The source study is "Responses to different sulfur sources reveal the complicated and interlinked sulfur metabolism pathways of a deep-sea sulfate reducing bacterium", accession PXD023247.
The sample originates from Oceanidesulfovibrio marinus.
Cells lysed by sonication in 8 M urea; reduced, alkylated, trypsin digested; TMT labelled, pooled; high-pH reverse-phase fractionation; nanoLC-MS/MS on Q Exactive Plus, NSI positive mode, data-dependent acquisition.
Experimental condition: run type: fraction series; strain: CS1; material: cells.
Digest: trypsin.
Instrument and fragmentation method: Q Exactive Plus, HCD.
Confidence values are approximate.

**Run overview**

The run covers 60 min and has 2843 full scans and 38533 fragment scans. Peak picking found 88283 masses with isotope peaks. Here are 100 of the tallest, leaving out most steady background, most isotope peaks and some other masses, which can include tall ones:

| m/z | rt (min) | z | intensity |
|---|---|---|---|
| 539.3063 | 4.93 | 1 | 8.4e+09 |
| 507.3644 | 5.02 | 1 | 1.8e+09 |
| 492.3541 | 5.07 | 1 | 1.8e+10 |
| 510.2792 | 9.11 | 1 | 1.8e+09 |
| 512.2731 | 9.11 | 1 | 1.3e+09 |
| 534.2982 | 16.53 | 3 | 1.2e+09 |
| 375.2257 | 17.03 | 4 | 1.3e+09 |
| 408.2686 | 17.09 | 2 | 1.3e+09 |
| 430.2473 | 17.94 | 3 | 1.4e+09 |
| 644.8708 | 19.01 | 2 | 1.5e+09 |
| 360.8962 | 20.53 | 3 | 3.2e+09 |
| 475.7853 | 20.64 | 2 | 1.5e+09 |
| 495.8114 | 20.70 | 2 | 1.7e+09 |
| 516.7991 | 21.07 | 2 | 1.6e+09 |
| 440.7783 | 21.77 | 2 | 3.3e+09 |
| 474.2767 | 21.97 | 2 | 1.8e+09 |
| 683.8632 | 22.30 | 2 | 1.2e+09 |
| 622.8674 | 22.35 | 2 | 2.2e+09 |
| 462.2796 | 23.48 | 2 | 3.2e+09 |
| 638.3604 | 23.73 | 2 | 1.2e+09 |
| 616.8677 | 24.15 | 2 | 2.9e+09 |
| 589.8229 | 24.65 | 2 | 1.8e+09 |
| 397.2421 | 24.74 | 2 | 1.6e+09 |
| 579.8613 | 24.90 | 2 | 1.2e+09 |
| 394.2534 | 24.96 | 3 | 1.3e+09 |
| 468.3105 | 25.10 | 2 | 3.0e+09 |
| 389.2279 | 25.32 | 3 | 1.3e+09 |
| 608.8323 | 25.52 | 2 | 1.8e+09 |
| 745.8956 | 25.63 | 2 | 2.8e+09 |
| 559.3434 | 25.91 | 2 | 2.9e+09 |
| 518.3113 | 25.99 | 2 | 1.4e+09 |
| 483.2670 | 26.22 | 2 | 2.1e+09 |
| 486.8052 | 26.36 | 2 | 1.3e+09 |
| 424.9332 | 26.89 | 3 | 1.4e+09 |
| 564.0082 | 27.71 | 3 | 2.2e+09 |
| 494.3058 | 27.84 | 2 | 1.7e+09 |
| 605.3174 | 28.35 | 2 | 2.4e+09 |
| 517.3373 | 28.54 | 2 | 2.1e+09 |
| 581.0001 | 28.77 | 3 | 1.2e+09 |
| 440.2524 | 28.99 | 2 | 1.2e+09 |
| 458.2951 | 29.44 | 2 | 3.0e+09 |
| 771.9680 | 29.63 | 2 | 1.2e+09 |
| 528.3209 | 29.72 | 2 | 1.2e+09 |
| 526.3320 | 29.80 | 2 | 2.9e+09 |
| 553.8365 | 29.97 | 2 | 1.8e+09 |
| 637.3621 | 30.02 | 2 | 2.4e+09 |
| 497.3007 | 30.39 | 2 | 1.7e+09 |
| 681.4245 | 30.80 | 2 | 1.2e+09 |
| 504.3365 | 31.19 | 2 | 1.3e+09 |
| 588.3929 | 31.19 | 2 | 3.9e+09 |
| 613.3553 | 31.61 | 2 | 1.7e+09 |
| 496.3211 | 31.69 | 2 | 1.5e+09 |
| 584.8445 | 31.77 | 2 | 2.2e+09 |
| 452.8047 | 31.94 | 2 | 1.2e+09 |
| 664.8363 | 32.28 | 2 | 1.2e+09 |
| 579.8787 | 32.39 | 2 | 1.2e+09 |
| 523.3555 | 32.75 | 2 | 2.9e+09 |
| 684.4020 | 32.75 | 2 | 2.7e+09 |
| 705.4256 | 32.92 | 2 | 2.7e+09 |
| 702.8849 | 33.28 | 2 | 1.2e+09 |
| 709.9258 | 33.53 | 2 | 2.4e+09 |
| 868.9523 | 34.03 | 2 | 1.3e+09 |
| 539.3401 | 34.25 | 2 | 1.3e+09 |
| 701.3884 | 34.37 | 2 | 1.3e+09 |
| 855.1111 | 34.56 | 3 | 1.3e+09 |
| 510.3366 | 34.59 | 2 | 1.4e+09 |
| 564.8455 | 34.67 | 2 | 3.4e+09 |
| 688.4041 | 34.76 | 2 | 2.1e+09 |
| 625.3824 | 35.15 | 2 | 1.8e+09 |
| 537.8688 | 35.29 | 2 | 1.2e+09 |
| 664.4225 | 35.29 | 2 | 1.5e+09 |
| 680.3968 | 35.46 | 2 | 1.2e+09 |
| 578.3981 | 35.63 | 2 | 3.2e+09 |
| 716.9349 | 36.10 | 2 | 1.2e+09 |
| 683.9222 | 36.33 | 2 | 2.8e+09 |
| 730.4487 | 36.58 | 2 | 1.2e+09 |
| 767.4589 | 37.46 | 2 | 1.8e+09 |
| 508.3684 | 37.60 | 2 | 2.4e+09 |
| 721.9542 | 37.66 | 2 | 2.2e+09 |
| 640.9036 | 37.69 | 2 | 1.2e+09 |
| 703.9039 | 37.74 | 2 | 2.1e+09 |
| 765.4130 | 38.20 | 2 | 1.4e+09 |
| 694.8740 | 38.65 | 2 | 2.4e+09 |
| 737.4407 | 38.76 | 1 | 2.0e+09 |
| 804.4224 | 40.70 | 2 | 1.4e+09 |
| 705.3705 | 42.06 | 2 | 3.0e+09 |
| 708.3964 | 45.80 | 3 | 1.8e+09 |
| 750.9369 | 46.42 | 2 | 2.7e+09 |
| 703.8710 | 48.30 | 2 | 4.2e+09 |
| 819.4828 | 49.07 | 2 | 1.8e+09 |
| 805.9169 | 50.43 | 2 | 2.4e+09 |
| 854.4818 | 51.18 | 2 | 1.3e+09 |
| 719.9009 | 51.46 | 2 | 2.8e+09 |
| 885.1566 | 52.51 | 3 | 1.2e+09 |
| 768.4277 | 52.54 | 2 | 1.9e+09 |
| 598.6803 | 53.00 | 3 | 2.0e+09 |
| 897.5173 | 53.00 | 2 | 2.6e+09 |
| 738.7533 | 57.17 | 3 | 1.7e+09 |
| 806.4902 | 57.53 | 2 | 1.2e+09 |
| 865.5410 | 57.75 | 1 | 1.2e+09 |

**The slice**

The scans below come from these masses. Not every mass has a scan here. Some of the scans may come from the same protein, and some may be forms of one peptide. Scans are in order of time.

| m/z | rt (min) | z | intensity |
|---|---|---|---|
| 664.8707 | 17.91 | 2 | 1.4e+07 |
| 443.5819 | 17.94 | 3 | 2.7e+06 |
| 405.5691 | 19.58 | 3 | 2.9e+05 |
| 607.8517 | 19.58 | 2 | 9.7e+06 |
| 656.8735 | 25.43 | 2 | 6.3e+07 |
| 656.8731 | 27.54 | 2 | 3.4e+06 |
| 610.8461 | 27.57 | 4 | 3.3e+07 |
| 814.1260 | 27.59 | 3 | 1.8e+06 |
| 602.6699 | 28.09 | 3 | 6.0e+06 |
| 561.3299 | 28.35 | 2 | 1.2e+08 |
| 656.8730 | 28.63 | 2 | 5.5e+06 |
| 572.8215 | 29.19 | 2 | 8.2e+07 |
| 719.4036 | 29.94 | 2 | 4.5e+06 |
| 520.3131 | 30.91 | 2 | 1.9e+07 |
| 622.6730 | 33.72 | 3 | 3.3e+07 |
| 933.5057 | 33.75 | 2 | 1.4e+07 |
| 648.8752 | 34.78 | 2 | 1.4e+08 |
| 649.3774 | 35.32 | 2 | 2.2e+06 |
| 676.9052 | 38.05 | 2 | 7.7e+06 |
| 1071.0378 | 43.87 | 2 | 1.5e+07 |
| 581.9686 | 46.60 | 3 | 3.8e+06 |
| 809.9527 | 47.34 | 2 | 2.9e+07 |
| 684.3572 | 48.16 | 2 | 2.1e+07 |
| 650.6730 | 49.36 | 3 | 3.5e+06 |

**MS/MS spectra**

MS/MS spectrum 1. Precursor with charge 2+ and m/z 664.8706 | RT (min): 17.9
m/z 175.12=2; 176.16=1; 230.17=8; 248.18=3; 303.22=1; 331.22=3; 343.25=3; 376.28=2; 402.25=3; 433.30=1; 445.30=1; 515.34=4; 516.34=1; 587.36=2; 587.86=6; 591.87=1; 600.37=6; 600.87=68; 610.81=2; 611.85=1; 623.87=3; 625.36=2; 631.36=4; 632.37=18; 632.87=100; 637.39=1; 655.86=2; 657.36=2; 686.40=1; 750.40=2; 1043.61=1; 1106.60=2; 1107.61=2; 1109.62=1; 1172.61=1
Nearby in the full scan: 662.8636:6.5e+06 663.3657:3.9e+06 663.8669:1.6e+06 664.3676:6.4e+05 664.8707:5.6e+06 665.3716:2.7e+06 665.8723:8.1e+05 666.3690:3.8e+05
Best match: [TMT6plex]-TALSM[Oxidation]M[Oxidation]GK[TMT6plex]
How sure: 0.90
Next best: n/a
Fragment matches: 230.17 tag ion, 303.22 a_1+, 331.22 b_1+, 376.28 y_1+, 402.25 b_2+, 433.30 y_2+, 515.34 b_3+, 516.34 y_3-CH4SO+, 632.87 prec-CH4SO++, 655.86 prec-H2O++, 750.40 y_5-CH4SO+

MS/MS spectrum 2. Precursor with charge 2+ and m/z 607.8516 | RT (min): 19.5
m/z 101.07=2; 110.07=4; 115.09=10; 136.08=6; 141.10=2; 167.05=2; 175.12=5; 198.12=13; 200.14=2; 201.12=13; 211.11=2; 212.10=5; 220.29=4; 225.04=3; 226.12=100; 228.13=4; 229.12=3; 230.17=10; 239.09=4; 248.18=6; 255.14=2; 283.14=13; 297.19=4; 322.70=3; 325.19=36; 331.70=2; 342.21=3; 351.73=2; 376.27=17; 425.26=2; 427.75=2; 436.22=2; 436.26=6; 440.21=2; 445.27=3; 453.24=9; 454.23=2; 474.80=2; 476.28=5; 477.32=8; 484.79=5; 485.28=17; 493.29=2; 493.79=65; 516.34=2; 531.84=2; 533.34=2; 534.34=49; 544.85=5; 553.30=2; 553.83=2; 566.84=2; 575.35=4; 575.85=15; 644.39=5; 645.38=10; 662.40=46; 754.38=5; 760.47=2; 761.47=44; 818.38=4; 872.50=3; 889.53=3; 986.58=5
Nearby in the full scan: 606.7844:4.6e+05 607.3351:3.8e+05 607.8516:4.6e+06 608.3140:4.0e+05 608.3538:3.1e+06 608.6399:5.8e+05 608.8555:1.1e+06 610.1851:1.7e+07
Best match: DIPQVQGTK[TMT6plex]
How sure: 0.99
Next best: n/a
Fragment matches: 101.07 immonium Q, 198.12 internal-PQ-CO, 200.14 internal-QV-CO, 201.12 a_2+, 211.11 b_2-H2O+, 226.12 internal-PQ, 228.13 internal-QV, 229.12 b_2+, 230.17 tag ion, 322.70 y_4-H2O++, 325.19 internal-PQV, 331.70 y_4++, 376.27 y_1+, 436.22 b_4-H2O+, 436.26 y_6-H2O++, 445.27 y_6++, 453.24 internal-PQVQ, 454.23 b_4+, 477.32 y_2+, 484.79 y_7-H2O++, 485.28 y_7-NH3++, 493.79 y_7++, 516.34 y_3-H2O+, 534.34 y_3+, 553.30 b_5+, 644.39 y_4-H2O+, 645.38 y_4-NH3+, 662.40 y_4+, 761.47 y_5+, 872.50 y_6-NH3+, 889.53 y_6+, 986.58 y_7+

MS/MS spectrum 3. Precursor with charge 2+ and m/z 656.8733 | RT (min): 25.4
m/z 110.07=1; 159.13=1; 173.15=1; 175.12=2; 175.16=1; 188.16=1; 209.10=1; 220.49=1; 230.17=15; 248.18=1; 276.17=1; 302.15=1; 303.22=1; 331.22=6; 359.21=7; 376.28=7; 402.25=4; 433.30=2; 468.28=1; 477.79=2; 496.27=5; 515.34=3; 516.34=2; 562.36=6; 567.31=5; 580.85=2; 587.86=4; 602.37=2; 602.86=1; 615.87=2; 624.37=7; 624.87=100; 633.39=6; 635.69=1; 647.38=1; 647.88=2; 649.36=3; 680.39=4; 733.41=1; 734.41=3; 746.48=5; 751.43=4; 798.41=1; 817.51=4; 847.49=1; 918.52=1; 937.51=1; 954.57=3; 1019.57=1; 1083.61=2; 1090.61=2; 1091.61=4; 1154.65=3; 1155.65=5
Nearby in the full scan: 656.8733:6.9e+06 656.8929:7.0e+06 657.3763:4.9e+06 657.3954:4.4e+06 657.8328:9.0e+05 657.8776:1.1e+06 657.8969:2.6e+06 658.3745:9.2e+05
Relative to scan 1, the neutral mass is about 15.99 Da lighter. Recurring here: scan 1's b_1+, b_2+, b_3+, y_1+ and y_2+.
Best match: [TMT6plex]-TALSMM[Oxidation]GK[TMT6plex]
How sure: 0.85
Next best: n/a
Fragment matches: 230.17 tag ion, 303.22 a_1+, 331.22 b_1+, 376.28 y_1+, 402.25 b_2+, 433.30 y_2+, 515.34 b_3+, 516.34 y_3-CH4SO+, 602.37 b_4+, 624.87 prec-CH4SO++, 647.38 y_4-CH4SO+, 733.41 b_5+, 734.41 y_5-CH4SO+, 798.41 y_5+, 847.49 y_6-CH4SO+, 918.52 y_7-CH4SO+
Likely interfering peptide: [TMT6plex]-EHALAWK[TMT6plex]/2 at m/z 656.89, with 496.27 b_2+, 562.36 y_2+, 567.31 b_3+, 633.39 y_3+, 680.39 b_4+, 746.48 y_4+, 751.43 b_5+, 817.51 y_5+, 937.51 b_6+, 954.57 y_6+

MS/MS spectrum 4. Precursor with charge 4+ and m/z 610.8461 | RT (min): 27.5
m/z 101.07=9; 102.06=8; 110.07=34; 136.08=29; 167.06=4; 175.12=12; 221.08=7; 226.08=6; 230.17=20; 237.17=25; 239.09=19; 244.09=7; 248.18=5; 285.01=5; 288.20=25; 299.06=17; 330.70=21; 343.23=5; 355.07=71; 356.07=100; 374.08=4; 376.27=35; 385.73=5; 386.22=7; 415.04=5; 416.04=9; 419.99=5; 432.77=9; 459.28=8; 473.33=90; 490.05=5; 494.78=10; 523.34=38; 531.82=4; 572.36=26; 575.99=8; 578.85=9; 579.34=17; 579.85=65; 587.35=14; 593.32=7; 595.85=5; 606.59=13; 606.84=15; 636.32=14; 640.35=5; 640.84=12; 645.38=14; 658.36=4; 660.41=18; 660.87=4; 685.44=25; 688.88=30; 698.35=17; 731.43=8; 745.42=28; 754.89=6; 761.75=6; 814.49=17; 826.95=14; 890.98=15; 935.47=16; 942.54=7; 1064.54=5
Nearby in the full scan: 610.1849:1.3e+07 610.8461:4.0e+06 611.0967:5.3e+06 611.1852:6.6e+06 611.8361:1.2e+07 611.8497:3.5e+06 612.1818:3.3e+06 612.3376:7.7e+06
Best match: [TMT6plex]-YNK[TMT6plex]PTQEGLYQHFK[TMT6plex]
How sure: 0.99
Next best: n/a
Fragment matches: 101.07 immonium Q, 102.06 immonium E, 110.07 immonium H, 136.08 immonium Y, 230.17 tag ion, 330.70 y_3++, 376.27 y_1+, 386.22 y_4-NH3++, 432.77 b_3++, 523.34 y_2+, 531.82 b_5++, 595.85 b_6++, 606.59 prec-NH3++++, 606.84 prec-NH3++++ isotope, 660.41 y_3+, 688.88 b_8++, 745.42 b_9++, 826.95 b_10++, 890.98 b_11++

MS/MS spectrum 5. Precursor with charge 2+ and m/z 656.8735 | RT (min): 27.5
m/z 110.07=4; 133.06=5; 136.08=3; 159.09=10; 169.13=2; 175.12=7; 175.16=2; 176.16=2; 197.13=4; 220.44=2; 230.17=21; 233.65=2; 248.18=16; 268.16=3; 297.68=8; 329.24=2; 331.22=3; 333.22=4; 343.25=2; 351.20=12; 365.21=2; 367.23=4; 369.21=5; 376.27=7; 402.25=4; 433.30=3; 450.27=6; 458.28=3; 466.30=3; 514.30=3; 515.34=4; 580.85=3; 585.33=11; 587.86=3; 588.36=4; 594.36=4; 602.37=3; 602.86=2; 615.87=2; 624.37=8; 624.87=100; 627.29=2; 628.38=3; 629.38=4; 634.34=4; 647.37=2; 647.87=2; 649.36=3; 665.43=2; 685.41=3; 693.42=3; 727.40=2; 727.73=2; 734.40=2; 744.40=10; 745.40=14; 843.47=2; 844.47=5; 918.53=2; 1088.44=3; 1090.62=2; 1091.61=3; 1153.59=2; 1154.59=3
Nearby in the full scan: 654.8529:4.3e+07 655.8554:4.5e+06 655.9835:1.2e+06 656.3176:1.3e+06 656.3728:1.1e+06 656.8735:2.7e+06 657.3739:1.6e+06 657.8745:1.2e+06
Best match: [TMT6plex]-TALSM[Oxidation]MGK[TMT6plex]
How sure: 0.50
Next best: [TMT6plex]-TALSMM[Oxidation]GK[TMT6plex], 0.40
Fragment matches (best match): 230.17 tag ion, 331.22 b_1+, 376.27 y_1+, 402.25 b_2+, 433.30 y_2+, 515.34 b_3+, 602.37 b_4+, 624.87 prec-CH4SO++, 647.37 y_4-CH4SO+, 647.87 prec-H2O++, 685.41 b_5-CH4SO+, 734.40 y_5-CH4SO+, 918.53 y_7-CH4SO+

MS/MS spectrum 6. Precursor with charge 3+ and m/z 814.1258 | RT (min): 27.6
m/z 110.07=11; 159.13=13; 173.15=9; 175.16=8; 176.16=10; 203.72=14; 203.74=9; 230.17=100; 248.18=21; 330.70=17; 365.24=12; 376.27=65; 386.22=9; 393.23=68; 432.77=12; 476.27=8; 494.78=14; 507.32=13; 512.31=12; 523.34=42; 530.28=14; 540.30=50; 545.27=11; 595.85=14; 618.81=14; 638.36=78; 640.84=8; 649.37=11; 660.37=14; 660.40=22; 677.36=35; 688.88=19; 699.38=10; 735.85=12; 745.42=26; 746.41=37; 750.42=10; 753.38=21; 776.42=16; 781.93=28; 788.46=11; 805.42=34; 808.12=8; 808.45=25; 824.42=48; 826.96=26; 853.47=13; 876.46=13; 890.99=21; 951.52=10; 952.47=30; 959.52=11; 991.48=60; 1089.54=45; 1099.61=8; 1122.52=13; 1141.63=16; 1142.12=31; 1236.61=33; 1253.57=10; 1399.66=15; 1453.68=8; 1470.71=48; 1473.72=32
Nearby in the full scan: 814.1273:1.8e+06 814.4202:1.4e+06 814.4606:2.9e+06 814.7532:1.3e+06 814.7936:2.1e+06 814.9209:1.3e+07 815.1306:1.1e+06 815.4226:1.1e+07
Same neutral mass as scan 4, in a different charge state and at about the same time. Shared peaks include that scan's b_8++, b_9++, b_10++, b_11++, y_1+, y_2+, y_3+ and y_3++.
Best match: [TMT6plex]-YNK[TMT6plex]PTQEGLYQHFK[TMT6plex]
How sure: 0.99
Next best: n/a
Fragment matches: 110.07 immonium H, 230.17 tag ion, 330.70 y_3++, 365.24 a_1+, 376.27 y_1+, 386.22 y_4-NH3++, 393.23 b_1+, 432.77 b_3++, 476.27 y_5++, 523.34 y_2+, 595.85 b_6++, 660.37 b_7++, 660.40 y_3+, 688.88 b_8++, 745.42 b_9++, 788.46 y_4+, 808.12 prec-H2O+++, 808.45 prec-NH3+++, 826.96 b_10++, 890.99 b_11++, 951.52 y_5+, 959.52 b_12++

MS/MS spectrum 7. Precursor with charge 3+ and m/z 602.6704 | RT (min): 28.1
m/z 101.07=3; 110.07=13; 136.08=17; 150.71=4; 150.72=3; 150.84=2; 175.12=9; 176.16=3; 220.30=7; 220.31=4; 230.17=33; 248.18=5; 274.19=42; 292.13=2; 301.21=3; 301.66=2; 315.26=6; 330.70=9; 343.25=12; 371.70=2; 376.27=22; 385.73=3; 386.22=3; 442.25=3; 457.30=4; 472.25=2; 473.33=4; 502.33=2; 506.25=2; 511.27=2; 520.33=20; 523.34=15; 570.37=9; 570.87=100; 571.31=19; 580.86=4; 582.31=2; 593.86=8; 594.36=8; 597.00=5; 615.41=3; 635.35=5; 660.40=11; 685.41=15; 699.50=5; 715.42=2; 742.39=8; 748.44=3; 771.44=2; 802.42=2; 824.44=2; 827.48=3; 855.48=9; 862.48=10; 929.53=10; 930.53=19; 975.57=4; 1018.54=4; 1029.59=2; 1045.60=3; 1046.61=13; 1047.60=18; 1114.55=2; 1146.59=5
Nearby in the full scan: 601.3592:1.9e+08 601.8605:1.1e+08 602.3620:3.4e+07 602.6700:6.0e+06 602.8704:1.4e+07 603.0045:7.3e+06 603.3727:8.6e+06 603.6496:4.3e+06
Relative to scan 4, the neutral mass is about 634.37 Da lighter. Recurring here: scan 4's y_1+, y_2+, y_3+ and y_3++.
Best match: [TMT6plex]-PTQEGLYQHFK[TMT6plex]
How sure: 0.99
Next best: n/a
Fragment matches: 101.07 immonium Q, 110.07 immonium H, 136.08 immonium Y, 230.17 tag ion, 330.70 y_3++, 376.27 y_1+, 386.22 y_4-NH3++, 523.34 y_2+, 597.00 prec-NH3+++, 660.40 y_3+, 742.39 b_5+, 771.44 y_4-NH3+, 827.48 a_6+, 855.48 b_6+, 1018.54 b_7+, 1146.59 b_8+

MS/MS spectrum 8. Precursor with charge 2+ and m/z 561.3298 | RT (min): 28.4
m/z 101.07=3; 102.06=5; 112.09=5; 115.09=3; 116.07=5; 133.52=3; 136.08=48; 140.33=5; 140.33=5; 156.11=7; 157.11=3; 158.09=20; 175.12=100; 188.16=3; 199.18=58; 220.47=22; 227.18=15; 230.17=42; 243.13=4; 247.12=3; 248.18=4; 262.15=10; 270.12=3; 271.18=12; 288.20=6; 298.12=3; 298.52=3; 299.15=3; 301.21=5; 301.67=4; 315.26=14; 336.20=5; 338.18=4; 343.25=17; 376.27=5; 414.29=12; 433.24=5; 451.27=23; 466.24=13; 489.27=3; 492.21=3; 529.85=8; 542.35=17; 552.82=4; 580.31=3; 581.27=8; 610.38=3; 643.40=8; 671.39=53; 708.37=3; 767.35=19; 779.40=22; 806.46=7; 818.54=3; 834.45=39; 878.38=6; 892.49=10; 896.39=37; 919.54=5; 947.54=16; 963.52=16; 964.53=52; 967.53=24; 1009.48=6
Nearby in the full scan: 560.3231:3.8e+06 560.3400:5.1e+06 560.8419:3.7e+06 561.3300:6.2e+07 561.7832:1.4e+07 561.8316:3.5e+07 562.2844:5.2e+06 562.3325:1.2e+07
Best match: [TMT6plex]-LAQEYLR
How sure: 0.99
Next best: n/a
Fragment matches: 101.07 immonium Q, 102.06 immonium E, 112.09 immonium R-NH3, 136.08 immonium Y, 157.11 y_1-H2O+, 158.09 y_1-NH3+, 175.12 y_1+, 230.17 tag ion, 271.18 y_2-NH3+, 288.20 y_2+, 315.26 a_1+, 343.25 b_1+, 414.29 b_2+, 451.27 y_3+, 492.21 internal-AQEY, 542.35 b_3+, 552.82 prec-NH3++, 580.31 y_4+, 643.40 a_4+, 671.39 b_4+, 708.37 y_5+, 779.40 y_6+, 806.46 a_5+, 834.45 b_5+, 919.54 a_6+, 947.54 b_6+

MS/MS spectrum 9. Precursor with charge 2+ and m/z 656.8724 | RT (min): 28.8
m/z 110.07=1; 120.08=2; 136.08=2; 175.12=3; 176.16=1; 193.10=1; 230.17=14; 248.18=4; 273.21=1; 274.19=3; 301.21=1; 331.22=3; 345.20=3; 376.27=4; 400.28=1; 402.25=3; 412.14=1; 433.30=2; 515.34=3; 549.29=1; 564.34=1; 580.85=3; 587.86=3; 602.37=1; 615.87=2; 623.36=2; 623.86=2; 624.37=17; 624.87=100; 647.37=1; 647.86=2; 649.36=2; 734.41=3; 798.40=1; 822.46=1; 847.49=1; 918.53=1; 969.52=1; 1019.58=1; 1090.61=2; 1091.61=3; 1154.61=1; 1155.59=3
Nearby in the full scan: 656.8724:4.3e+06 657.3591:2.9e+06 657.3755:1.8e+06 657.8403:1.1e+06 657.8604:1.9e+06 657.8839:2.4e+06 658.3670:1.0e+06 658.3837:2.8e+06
The same precursor as scan 3, but 3 min later. A modification may sit on another residue here, which would move the fragments between the two sites. Recurring here: scan 3's b_1+, b_2+, b_3+, b_4+, y_1+, y_2+ and y_5+.
Best match: [TMT6plex]-TALSM[Oxidation]MGK[TMT6plex]
How sure: 0.85
Next best: n/a
Fragment matches: 230.17 tag ion, 331.22 b_1+, 376.27 y_1+, 402.25 b_2+, 433.30 y_2+, 515.34 b_3+, 564.34 y_3+, 602.37 b_4+, 624.87 prec-CH4SO++, 647.37 y_4-CH4SO+, 647.86 prec-H2O++, 734.41 y_5-CH4SO+, 798.40 y_5+, 847.49 y_6-CH4SO+, 918.53 y_7-CH4SO+

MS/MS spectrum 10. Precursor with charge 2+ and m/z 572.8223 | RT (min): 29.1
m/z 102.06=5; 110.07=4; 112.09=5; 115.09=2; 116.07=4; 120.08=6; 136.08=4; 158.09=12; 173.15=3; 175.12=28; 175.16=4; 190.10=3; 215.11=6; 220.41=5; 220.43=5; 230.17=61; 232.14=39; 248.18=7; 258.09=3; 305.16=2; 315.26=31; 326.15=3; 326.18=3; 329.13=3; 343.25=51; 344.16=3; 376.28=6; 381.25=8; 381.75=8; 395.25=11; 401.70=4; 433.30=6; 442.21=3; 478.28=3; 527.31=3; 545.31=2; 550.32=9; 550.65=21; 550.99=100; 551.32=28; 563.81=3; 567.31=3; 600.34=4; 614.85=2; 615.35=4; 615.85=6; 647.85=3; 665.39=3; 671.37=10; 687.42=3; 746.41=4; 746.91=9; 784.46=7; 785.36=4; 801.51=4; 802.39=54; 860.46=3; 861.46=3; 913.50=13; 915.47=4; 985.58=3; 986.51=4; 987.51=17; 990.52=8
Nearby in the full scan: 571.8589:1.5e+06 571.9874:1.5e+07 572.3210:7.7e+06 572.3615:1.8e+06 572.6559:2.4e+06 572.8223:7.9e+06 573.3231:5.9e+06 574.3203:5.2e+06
Best match: [TMT6plex]-LPC[Carbamidomethyl]ALEGR
How sure: 0.99
Next best: n/a
Fragment matches: 102.06 immonium E, 112.09 immonium R-NH3, 158.09 y_1-NH3+, 175.12 y_1+, 215.11 y_2-NH3+, 230.17 tag ion, 232.14 y_2+, 315.26 a_1+, 329.13 internal-PC[Carbamidomethyl]A, 343.25 b_1+, 344.16 y_3-NH3+, 401.70 y_7++, 442.21 internal-PC[Carbamidomethyl]AL, 545.31 y_5+, 563.81 prec-H2O++, 600.34 b_3+, 671.37 b_4+, 784.46 b_5+, 785.36 y_7-NH3+, 802.39 y_7+, 913.50 b_6+

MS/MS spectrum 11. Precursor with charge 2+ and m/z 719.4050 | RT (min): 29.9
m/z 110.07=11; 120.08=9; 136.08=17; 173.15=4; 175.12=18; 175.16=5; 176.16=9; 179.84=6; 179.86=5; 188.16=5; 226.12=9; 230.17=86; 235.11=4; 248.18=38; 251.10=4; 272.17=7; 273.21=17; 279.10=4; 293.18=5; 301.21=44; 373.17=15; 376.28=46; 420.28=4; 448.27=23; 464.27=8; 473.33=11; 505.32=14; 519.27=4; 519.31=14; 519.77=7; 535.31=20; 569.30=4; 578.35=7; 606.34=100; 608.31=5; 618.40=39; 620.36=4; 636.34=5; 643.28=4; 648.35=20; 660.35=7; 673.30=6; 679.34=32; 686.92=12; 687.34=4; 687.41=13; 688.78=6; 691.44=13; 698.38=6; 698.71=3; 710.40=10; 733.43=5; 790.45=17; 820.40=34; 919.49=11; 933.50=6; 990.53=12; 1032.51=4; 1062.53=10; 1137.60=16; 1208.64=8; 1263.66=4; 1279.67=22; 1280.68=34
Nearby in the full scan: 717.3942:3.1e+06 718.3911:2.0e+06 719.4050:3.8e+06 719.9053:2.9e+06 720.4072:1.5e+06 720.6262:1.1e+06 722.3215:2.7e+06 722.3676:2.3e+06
Best match: [TMT6plex]-AFAEGDIEK[TMT6plex]
How sure: 0.99
Next best: n/a
Fragment matches: 120.08 immonium F, 230.17 tag ion, 273.21 a_1+, 301.21 b_1+, 376.28 y_1+, 420.28 a_2+, 448.27 b_2+, 505.32 y_2+, 519.31 b_3+, 569.30 y_8++, 618.40 y_3+, 620.36 a_4+, 648.35 b_4+, 710.40 prec-H2O++, 733.43 y_4+, 790.45 y_5+, 820.40 b_6+, 919.49 y_6+, 990.53 y_7+, 1062.53 b_8+, 1137.60 y_8+

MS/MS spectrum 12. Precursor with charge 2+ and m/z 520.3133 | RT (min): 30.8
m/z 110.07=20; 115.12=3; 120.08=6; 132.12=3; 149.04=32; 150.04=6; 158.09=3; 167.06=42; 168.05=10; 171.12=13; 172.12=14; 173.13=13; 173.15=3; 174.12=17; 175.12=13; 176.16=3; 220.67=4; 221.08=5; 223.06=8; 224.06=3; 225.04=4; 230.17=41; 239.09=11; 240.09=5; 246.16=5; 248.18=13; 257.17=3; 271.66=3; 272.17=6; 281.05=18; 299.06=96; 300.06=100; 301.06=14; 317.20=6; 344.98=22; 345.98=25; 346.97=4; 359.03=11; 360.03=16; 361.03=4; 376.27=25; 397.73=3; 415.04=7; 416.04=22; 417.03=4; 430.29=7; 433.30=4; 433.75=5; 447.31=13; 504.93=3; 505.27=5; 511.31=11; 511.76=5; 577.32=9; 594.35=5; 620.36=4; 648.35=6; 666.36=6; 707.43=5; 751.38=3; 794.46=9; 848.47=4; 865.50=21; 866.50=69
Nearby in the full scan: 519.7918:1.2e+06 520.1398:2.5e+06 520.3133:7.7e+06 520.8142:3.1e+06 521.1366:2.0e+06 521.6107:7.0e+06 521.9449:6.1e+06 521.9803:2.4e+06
Best match: unidentified

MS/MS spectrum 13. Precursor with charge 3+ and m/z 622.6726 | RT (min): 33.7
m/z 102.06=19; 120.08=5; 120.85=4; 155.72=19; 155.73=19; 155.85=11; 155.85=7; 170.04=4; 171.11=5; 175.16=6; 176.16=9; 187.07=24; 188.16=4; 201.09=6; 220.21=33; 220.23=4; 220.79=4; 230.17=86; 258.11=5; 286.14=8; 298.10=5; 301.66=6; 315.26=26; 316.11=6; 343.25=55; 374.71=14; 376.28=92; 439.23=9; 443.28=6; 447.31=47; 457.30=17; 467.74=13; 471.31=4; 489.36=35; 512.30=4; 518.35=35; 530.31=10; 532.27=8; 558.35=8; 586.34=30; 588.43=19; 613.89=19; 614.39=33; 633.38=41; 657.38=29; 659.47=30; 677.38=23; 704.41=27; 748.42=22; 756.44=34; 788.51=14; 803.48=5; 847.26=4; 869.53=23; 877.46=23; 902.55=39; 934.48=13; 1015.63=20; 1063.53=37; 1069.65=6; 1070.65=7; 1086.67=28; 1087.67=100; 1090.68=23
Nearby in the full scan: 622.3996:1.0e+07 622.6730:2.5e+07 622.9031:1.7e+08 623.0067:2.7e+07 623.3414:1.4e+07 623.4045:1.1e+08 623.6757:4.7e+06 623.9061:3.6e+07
Best match: [TMT6plex]-NVSFAEGEVADAAK[TMT6plex]
How sure: 0.99
Next best: n/a
Fragment matches: 102.06 immonium E, 120.08 immonium F, 230.17 tag ion, 258.11 internal-AEG, 286.14 internal-GEV, 298.10 internal-EGE-H2O, 316.11 internal-EGE, 376.28 y_1+, 443.28 b_2+, 447.31 y_2+, 512.30 b_3-H2O+, 518.35 y_3+, 530.31 b_3+, 633.38 y_4+, 677.38 b_4+, 704.41 y_5+, 748.42 b_5+, 803.48 y_6+, 877.46 b_6+, 934.48 b_7+, 1063.53 b_8+
Likely interfering peptide: [TMT6plex]-LNEAVLK[TMT6plex]/2 at m/z 622.90, with 457.30 b_2+, 489.36 y_2+, 586.34 b_3+, 588.43 y_3+, 657.38 b_4+, 659.47 y_4+, 756.44 b_5+, 788.51 y_5+, 869.53 b_6+, 902.55 y_6+

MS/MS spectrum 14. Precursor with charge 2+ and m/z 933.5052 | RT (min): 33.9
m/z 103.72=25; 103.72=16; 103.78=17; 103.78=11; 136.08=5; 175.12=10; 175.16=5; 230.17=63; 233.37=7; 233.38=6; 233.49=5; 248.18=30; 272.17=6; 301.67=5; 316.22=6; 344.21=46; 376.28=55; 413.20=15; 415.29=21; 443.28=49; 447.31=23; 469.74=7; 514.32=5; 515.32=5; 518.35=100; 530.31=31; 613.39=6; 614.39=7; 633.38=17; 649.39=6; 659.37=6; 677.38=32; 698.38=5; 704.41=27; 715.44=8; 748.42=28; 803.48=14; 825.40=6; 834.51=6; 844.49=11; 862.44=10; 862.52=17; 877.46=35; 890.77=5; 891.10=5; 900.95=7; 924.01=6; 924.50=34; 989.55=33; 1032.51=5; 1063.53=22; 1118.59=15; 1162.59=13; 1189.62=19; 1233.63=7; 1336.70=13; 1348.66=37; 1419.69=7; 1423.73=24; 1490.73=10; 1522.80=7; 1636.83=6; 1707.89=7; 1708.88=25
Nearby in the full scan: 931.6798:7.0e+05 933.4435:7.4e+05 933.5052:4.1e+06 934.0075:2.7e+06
Same neutral mass as scan 13, in a different charge state and at about the same time. Shared peaks include scan 13's b_6+, b_8+, y_1+, y_2+, y_3+, y_4+, y_5+ and y_6+.
Best match: [TMT6plex]-NVSFAEGEVADAAK[TMT6plex]
How sure: 0.99
Next best: n/a
Fragment matches: 230.17 tag ion, 316.22 a_1+, 344.21 b_1+, 376.28 y_1+, 415.29 a_2+, 443.28 b_2+, 447.31 y_2+, 518.35 y_3+, 530.31 b_3+, 633.38 y_4+, 649.39 a_4+, 659.37 b_4-H2O+, 677.38 b_4+, 704.41 y_5+, 748.42 b_5+, 803.48 y_6+, 877.46 b_6+, 924.50 prec-H2O++, 989.55 y_8+, 1063.53 b_8+, 1118.59 y_9+, 1162.59 b_9+, 1189.62 y_10+, 1233.63 b_10+, 1336.70 y_11+, 1348.66 b_11+, 1419.69 b_12+, 1423.73 y_12+, 1490.73 b_13+, 1522.80 y_13+

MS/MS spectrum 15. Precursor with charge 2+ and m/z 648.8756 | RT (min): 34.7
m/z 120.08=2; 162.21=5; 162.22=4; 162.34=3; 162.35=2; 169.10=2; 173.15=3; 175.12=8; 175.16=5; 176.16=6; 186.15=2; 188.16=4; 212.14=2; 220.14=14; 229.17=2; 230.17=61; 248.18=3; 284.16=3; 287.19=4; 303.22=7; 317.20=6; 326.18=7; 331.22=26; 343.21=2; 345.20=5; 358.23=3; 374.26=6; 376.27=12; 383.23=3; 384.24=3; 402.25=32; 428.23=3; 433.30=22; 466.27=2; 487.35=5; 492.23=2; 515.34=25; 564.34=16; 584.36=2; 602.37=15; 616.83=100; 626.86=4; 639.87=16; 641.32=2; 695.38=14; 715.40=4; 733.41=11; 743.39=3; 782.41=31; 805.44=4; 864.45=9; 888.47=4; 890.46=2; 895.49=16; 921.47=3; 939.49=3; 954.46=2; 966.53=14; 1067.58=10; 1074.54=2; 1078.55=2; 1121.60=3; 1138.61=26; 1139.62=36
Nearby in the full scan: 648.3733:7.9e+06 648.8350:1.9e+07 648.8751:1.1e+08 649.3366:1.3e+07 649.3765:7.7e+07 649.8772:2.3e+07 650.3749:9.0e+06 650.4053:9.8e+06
Against scan 9, the neutral mass is about 15.99 Da lighter. Recurring here: scan 9's b_1+, b_2+, b_3+, b_4+, y_1+, y_2+ and y_3+. Shifted by that mass: scan 9's y_5+ to 782.41.
Best match: [TMT6plex]-TALSMMGK[TMT6plex]
How sure: 0.99
Next best: n/a
Fragment matches: 230.17 tag ion, 303.22 a_1+, 331.22 b_1+, 374.26 a_2+, 376.27 y_1+, 384.24 b_2-H2O+, 402.25 b_2+, 433.30 y_2+, 487.35 a_3+, 515.34 b_3+, 564.34 y_3+, 584.36 b_4-H2O+, 602.37 b_4+, 639.87 prec-H2O++, 695.38 y_4+, 715.40 b_5-H2O+, 733.41 b_5+, 782.41 y_5+, 864.45 b_6+, 895.49 y_6+, 921.47 b_7+, 966.53 y_7+

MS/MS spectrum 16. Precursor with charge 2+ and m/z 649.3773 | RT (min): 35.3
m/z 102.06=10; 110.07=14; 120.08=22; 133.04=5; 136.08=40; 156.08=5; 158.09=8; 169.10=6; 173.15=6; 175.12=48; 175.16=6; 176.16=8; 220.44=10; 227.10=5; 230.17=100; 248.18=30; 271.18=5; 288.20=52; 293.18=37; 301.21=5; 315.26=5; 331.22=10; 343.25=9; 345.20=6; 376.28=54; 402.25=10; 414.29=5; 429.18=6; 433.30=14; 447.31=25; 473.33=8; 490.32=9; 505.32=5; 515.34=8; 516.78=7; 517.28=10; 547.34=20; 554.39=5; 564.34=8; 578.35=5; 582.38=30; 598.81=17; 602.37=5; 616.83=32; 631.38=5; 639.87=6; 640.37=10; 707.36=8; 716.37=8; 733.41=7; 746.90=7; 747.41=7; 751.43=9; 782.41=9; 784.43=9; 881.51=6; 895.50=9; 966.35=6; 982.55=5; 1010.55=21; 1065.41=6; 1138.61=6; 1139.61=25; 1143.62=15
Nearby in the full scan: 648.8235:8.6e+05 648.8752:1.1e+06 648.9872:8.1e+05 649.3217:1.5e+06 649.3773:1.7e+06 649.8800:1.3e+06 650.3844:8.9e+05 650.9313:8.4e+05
Best match: [TMT6plex]-TALSMMGK[TMT6plex] isolated at M+1
How sure: 0.99
Next best: n/a
Fragment matches: 230.17 tag ion, 331.22 b_1+, 376.28 y_1+, 402.25 b_2+, 433.30 y_2+, 515.34 b_3+, 564.34 y_3+, 602.37 b_4+, 639.87 prec-H2O++, 640.37 prec-H2O++ isotope, 733.41 b_5+, 782.41 y_5+

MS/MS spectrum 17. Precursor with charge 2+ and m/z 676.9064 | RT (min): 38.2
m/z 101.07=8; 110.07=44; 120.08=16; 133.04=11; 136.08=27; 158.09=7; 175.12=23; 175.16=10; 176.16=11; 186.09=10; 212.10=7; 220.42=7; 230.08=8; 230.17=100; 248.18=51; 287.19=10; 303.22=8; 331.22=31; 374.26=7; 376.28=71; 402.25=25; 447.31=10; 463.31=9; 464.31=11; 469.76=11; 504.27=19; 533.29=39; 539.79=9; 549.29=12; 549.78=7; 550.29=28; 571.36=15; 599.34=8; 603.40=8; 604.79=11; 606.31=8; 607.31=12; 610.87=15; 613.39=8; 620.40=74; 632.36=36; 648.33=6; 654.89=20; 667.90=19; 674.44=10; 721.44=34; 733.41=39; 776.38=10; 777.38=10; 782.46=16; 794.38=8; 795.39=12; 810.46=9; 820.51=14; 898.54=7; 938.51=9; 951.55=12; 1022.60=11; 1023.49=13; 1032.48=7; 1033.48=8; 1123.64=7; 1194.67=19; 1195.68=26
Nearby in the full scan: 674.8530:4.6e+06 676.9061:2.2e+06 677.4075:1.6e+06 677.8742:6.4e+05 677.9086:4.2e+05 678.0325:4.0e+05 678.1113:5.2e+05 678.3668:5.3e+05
Best match: [TMT6plex]-TAMVTPFK[TMT6plex]
How sure: 0.99
Next best: n/a
Fragment matches: 120.08 immonium F, 230.17 tag ion, 303.22 a_1+, 331.22 b_1+, 374.26 a_2+, 376.28 y_1+, 402.25 b_2+, 533.29 b_3+, 620.40 y_3+, 632.36 b_4+, 667.90 prec-H2O++, 721.44 y_4+, 733.41 b_5+, 820.51 y_5+, 951.55 y_6+, 1022.60 y_7+

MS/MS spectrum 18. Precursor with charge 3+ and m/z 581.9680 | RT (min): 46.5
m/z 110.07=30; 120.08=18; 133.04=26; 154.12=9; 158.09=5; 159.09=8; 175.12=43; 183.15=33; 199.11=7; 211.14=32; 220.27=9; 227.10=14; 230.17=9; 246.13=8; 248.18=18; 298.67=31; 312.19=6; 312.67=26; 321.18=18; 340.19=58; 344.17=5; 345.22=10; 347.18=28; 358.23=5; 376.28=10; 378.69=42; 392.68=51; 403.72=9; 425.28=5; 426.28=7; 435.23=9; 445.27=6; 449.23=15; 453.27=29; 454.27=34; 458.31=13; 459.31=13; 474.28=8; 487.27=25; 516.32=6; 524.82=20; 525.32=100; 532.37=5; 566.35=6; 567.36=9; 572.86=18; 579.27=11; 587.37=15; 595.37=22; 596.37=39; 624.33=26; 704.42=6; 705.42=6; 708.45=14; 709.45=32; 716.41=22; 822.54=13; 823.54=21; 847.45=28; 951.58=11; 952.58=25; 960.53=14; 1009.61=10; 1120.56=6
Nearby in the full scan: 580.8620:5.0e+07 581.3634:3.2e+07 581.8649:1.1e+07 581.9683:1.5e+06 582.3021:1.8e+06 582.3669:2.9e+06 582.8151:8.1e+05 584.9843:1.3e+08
Best match: [TMT6plex]-QEHC[Carbamidomethyl]LMELLWR
How sure: 0.99
Next best: n/a
Fragment matches: 110.07 immonium H, 133.04 immonium C(cam), 158.09 y_1-NH3+, 159.09 immonium W, 175.12 y_1+, 230.17 tag ion, 312.67 b_3++, 344.17 y_2-NH3+, 358.23 b_1+, 392.68 b_4++, 449.23 b_5++, 474.28 y_3+, 487.27 b_2+, 579.27 b_7++, 587.37 y_4+, 624.33 b_3+, 716.41 y_5+, 847.45 y_6+, 960.53 y_7+, 1120.56 y_8+

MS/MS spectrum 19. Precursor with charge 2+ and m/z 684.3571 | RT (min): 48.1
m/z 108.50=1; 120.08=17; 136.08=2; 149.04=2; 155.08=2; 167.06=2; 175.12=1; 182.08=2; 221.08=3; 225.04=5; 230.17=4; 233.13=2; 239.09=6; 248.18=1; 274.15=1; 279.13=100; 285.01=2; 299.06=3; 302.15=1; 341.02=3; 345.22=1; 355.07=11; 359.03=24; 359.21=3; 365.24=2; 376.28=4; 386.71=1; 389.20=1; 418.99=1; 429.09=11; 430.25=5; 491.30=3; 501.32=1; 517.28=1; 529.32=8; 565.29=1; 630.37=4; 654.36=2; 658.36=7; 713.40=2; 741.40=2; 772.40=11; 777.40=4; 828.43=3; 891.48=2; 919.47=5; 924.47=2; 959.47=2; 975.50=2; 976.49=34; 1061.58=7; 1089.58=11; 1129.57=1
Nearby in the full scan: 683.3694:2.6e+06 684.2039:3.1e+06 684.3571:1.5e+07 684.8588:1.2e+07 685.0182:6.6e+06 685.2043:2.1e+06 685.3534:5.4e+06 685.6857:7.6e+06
Best match: [TMT6plex]-EAVENFGIPY
How sure: 0.99
Next best: n/a
Fragment matches: 120.08 immonium F, 136.08 immonium Y, 182.08 y_1+, 230.17 tag ion, 279.13 y_2+, 359.21 b_1+, 430.25 b_2+, 501.32 a_3+, 529.32 b_3+, 630.37 a_4+, 658.36 b_4+, 772.40 b_5+, 891.48 a_6+, 919.47 b_6+, 959.47 b_7-NH3+, 976.49 b_7+, 1061.58 a_8+, 1089.58 b_8+

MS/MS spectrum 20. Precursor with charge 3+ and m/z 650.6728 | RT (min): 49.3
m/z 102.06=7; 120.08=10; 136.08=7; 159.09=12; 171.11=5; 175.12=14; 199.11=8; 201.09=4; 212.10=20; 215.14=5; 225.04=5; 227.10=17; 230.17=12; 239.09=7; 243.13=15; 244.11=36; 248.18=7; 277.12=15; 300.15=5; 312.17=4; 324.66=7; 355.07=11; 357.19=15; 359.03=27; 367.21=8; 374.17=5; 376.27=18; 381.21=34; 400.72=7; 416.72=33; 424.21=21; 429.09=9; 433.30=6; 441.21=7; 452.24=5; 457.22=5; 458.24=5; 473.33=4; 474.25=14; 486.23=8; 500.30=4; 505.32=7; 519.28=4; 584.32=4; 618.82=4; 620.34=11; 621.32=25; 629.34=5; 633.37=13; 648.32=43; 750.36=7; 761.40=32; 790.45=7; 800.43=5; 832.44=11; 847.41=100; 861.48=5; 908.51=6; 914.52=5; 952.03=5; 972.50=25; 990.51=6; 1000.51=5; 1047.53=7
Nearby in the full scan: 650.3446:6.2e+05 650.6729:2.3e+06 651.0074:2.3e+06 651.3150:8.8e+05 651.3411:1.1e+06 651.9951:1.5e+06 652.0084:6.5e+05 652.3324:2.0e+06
Best match: [TMT6plex]-M[Oxidation]AAEIAASLPEFPAMR
How sure: 0.99
Next best: n/a
Fragment matches: 102.06 immonium E, 120.08 immonium F, 175.12 y_1+, 230.17 tag ion, 374.17 internal-PEF, 424.21 y_7++, 457.22 y_4-NH3+, 474.25 y_4+, 519.28 b_3+, 584.32 b_4-CH4SO+, 621.32 y_5+, 629.34 prec-CH4SO+++, 648.32 b_4+, 750.36 y_6+, 761.40 b_5+, 832.44 b_6+, 847.41 y_7+, 972.50 b_8-H2O+, 990.51 b_8+, 1047.53 y_9+

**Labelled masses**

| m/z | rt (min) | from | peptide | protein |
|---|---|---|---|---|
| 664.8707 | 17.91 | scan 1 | [TMT6plex]-TALSM[Oxidation]M[Oxidation]GK[TMT6plex] | dapA |
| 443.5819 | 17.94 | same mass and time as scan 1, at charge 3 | [TMT6plex]-TALSM[Oxidation]M[Oxidation]GK[TMT6plex] | dapA |
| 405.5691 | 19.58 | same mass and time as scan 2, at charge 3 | DIPQVQGTK[TMT6plex] | dapA |
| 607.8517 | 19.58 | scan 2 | DIPQVQGTK[TMT6plex] | dapA |
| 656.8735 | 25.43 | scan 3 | [TMT6plex]-TALSMM[Oxidation]GK[TMT6plex] | dapA |
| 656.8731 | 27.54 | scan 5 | [TMT6plex]-TALSM[Oxidation]MGK[TMT6plex] (site uncertain) | dapA |
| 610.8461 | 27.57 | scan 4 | [TMT6plex]-YNK[TMT6plex]PTQEGLYQHFK[TMT6plex] | dapA |
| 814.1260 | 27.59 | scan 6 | [TMT6plex]-YNK[TMT6plex]PTQEGLYQHFK[TMT6plex] | dapA |
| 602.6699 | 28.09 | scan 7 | [TMT6plex]-PTQEGLYQHFK[TMT6plex] | dapA |
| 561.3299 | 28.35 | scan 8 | [TMT6plex]-LAQEYLR | Methyltransferase domain-containing protein (A0A6P1ZCB1) |
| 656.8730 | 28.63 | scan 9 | [TMT6plex]-TALSM[Oxidation]MGK[TMT6plex] | dapA |
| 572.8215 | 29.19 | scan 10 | [TMT6plex]-LPC[Carbamidomethyl]ALEGR | Methyltransferase domain-containing protein (A0A6P1ZCB1) |
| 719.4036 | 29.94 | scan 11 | [TMT6plex]-AFAEGDIEK[TMT6plex] | dapA |
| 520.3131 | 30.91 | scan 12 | unknown | - |
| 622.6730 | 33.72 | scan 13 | [TMT6plex]-NVSFAEGEVADAAK[TMT6plex] | Methyltransferase domain-containing protein (A0A6P1ZCB1) |
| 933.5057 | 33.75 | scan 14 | [TMT6plex]-NVSFAEGEVADAAK[TMT6plex] | Methyltransferase domain-containing protein (A0A6P1ZCB1) |
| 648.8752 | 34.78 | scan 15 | [TMT6plex]-TALSMMGK[TMT6plex] | dapA |
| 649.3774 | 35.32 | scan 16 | [TMT6plex]-TALSMMGK[TMT6plex] isolated at M+1 | dapA |
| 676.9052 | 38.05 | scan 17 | [TMT6plex]-TAMVTPFK[TMT6plex] | dapA |
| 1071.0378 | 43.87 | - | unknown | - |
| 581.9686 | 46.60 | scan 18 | [TMT6plex]-QEHC[Carbamidomethyl]LMELLWR | purU |
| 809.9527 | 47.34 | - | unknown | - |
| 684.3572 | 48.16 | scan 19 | [TMT6plex]-EAVENFGIPY | purU |
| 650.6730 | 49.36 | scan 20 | [TMT6plex]-M[Oxidation]AAEIAASLPEFPAMR | Methyltransferase domain-containing protein (A0A6P1ZCB1) |

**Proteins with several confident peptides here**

- Scans 1, 2, 3, 4, 5, 6, 7, 9, 11, 15, 16 and 17: 6 peptides of 4-hydroxy-tetrahydrodipicolinate synthase (dapA, A0A6P1ZDE2). These scans cover residues 8-15, 107-120, 154-162, 221-229 and 255-262 of its 292 residues.
- Scans 8, 10, 13, 14 and 20: 4 peptides of Methyltransferase domain-containing protein (DQK91_18680, A0A6P1ZCB1). These scans cover residues 89-95, 161-176 and 296-317 of its 349 residues.
- Scans 18 and 19: 2 peptides of Formyltetrahydrofolate deformylase (purU, A0A6P1ZM78). These scans cover residues 101-111 and 133-142 of its 285 residues.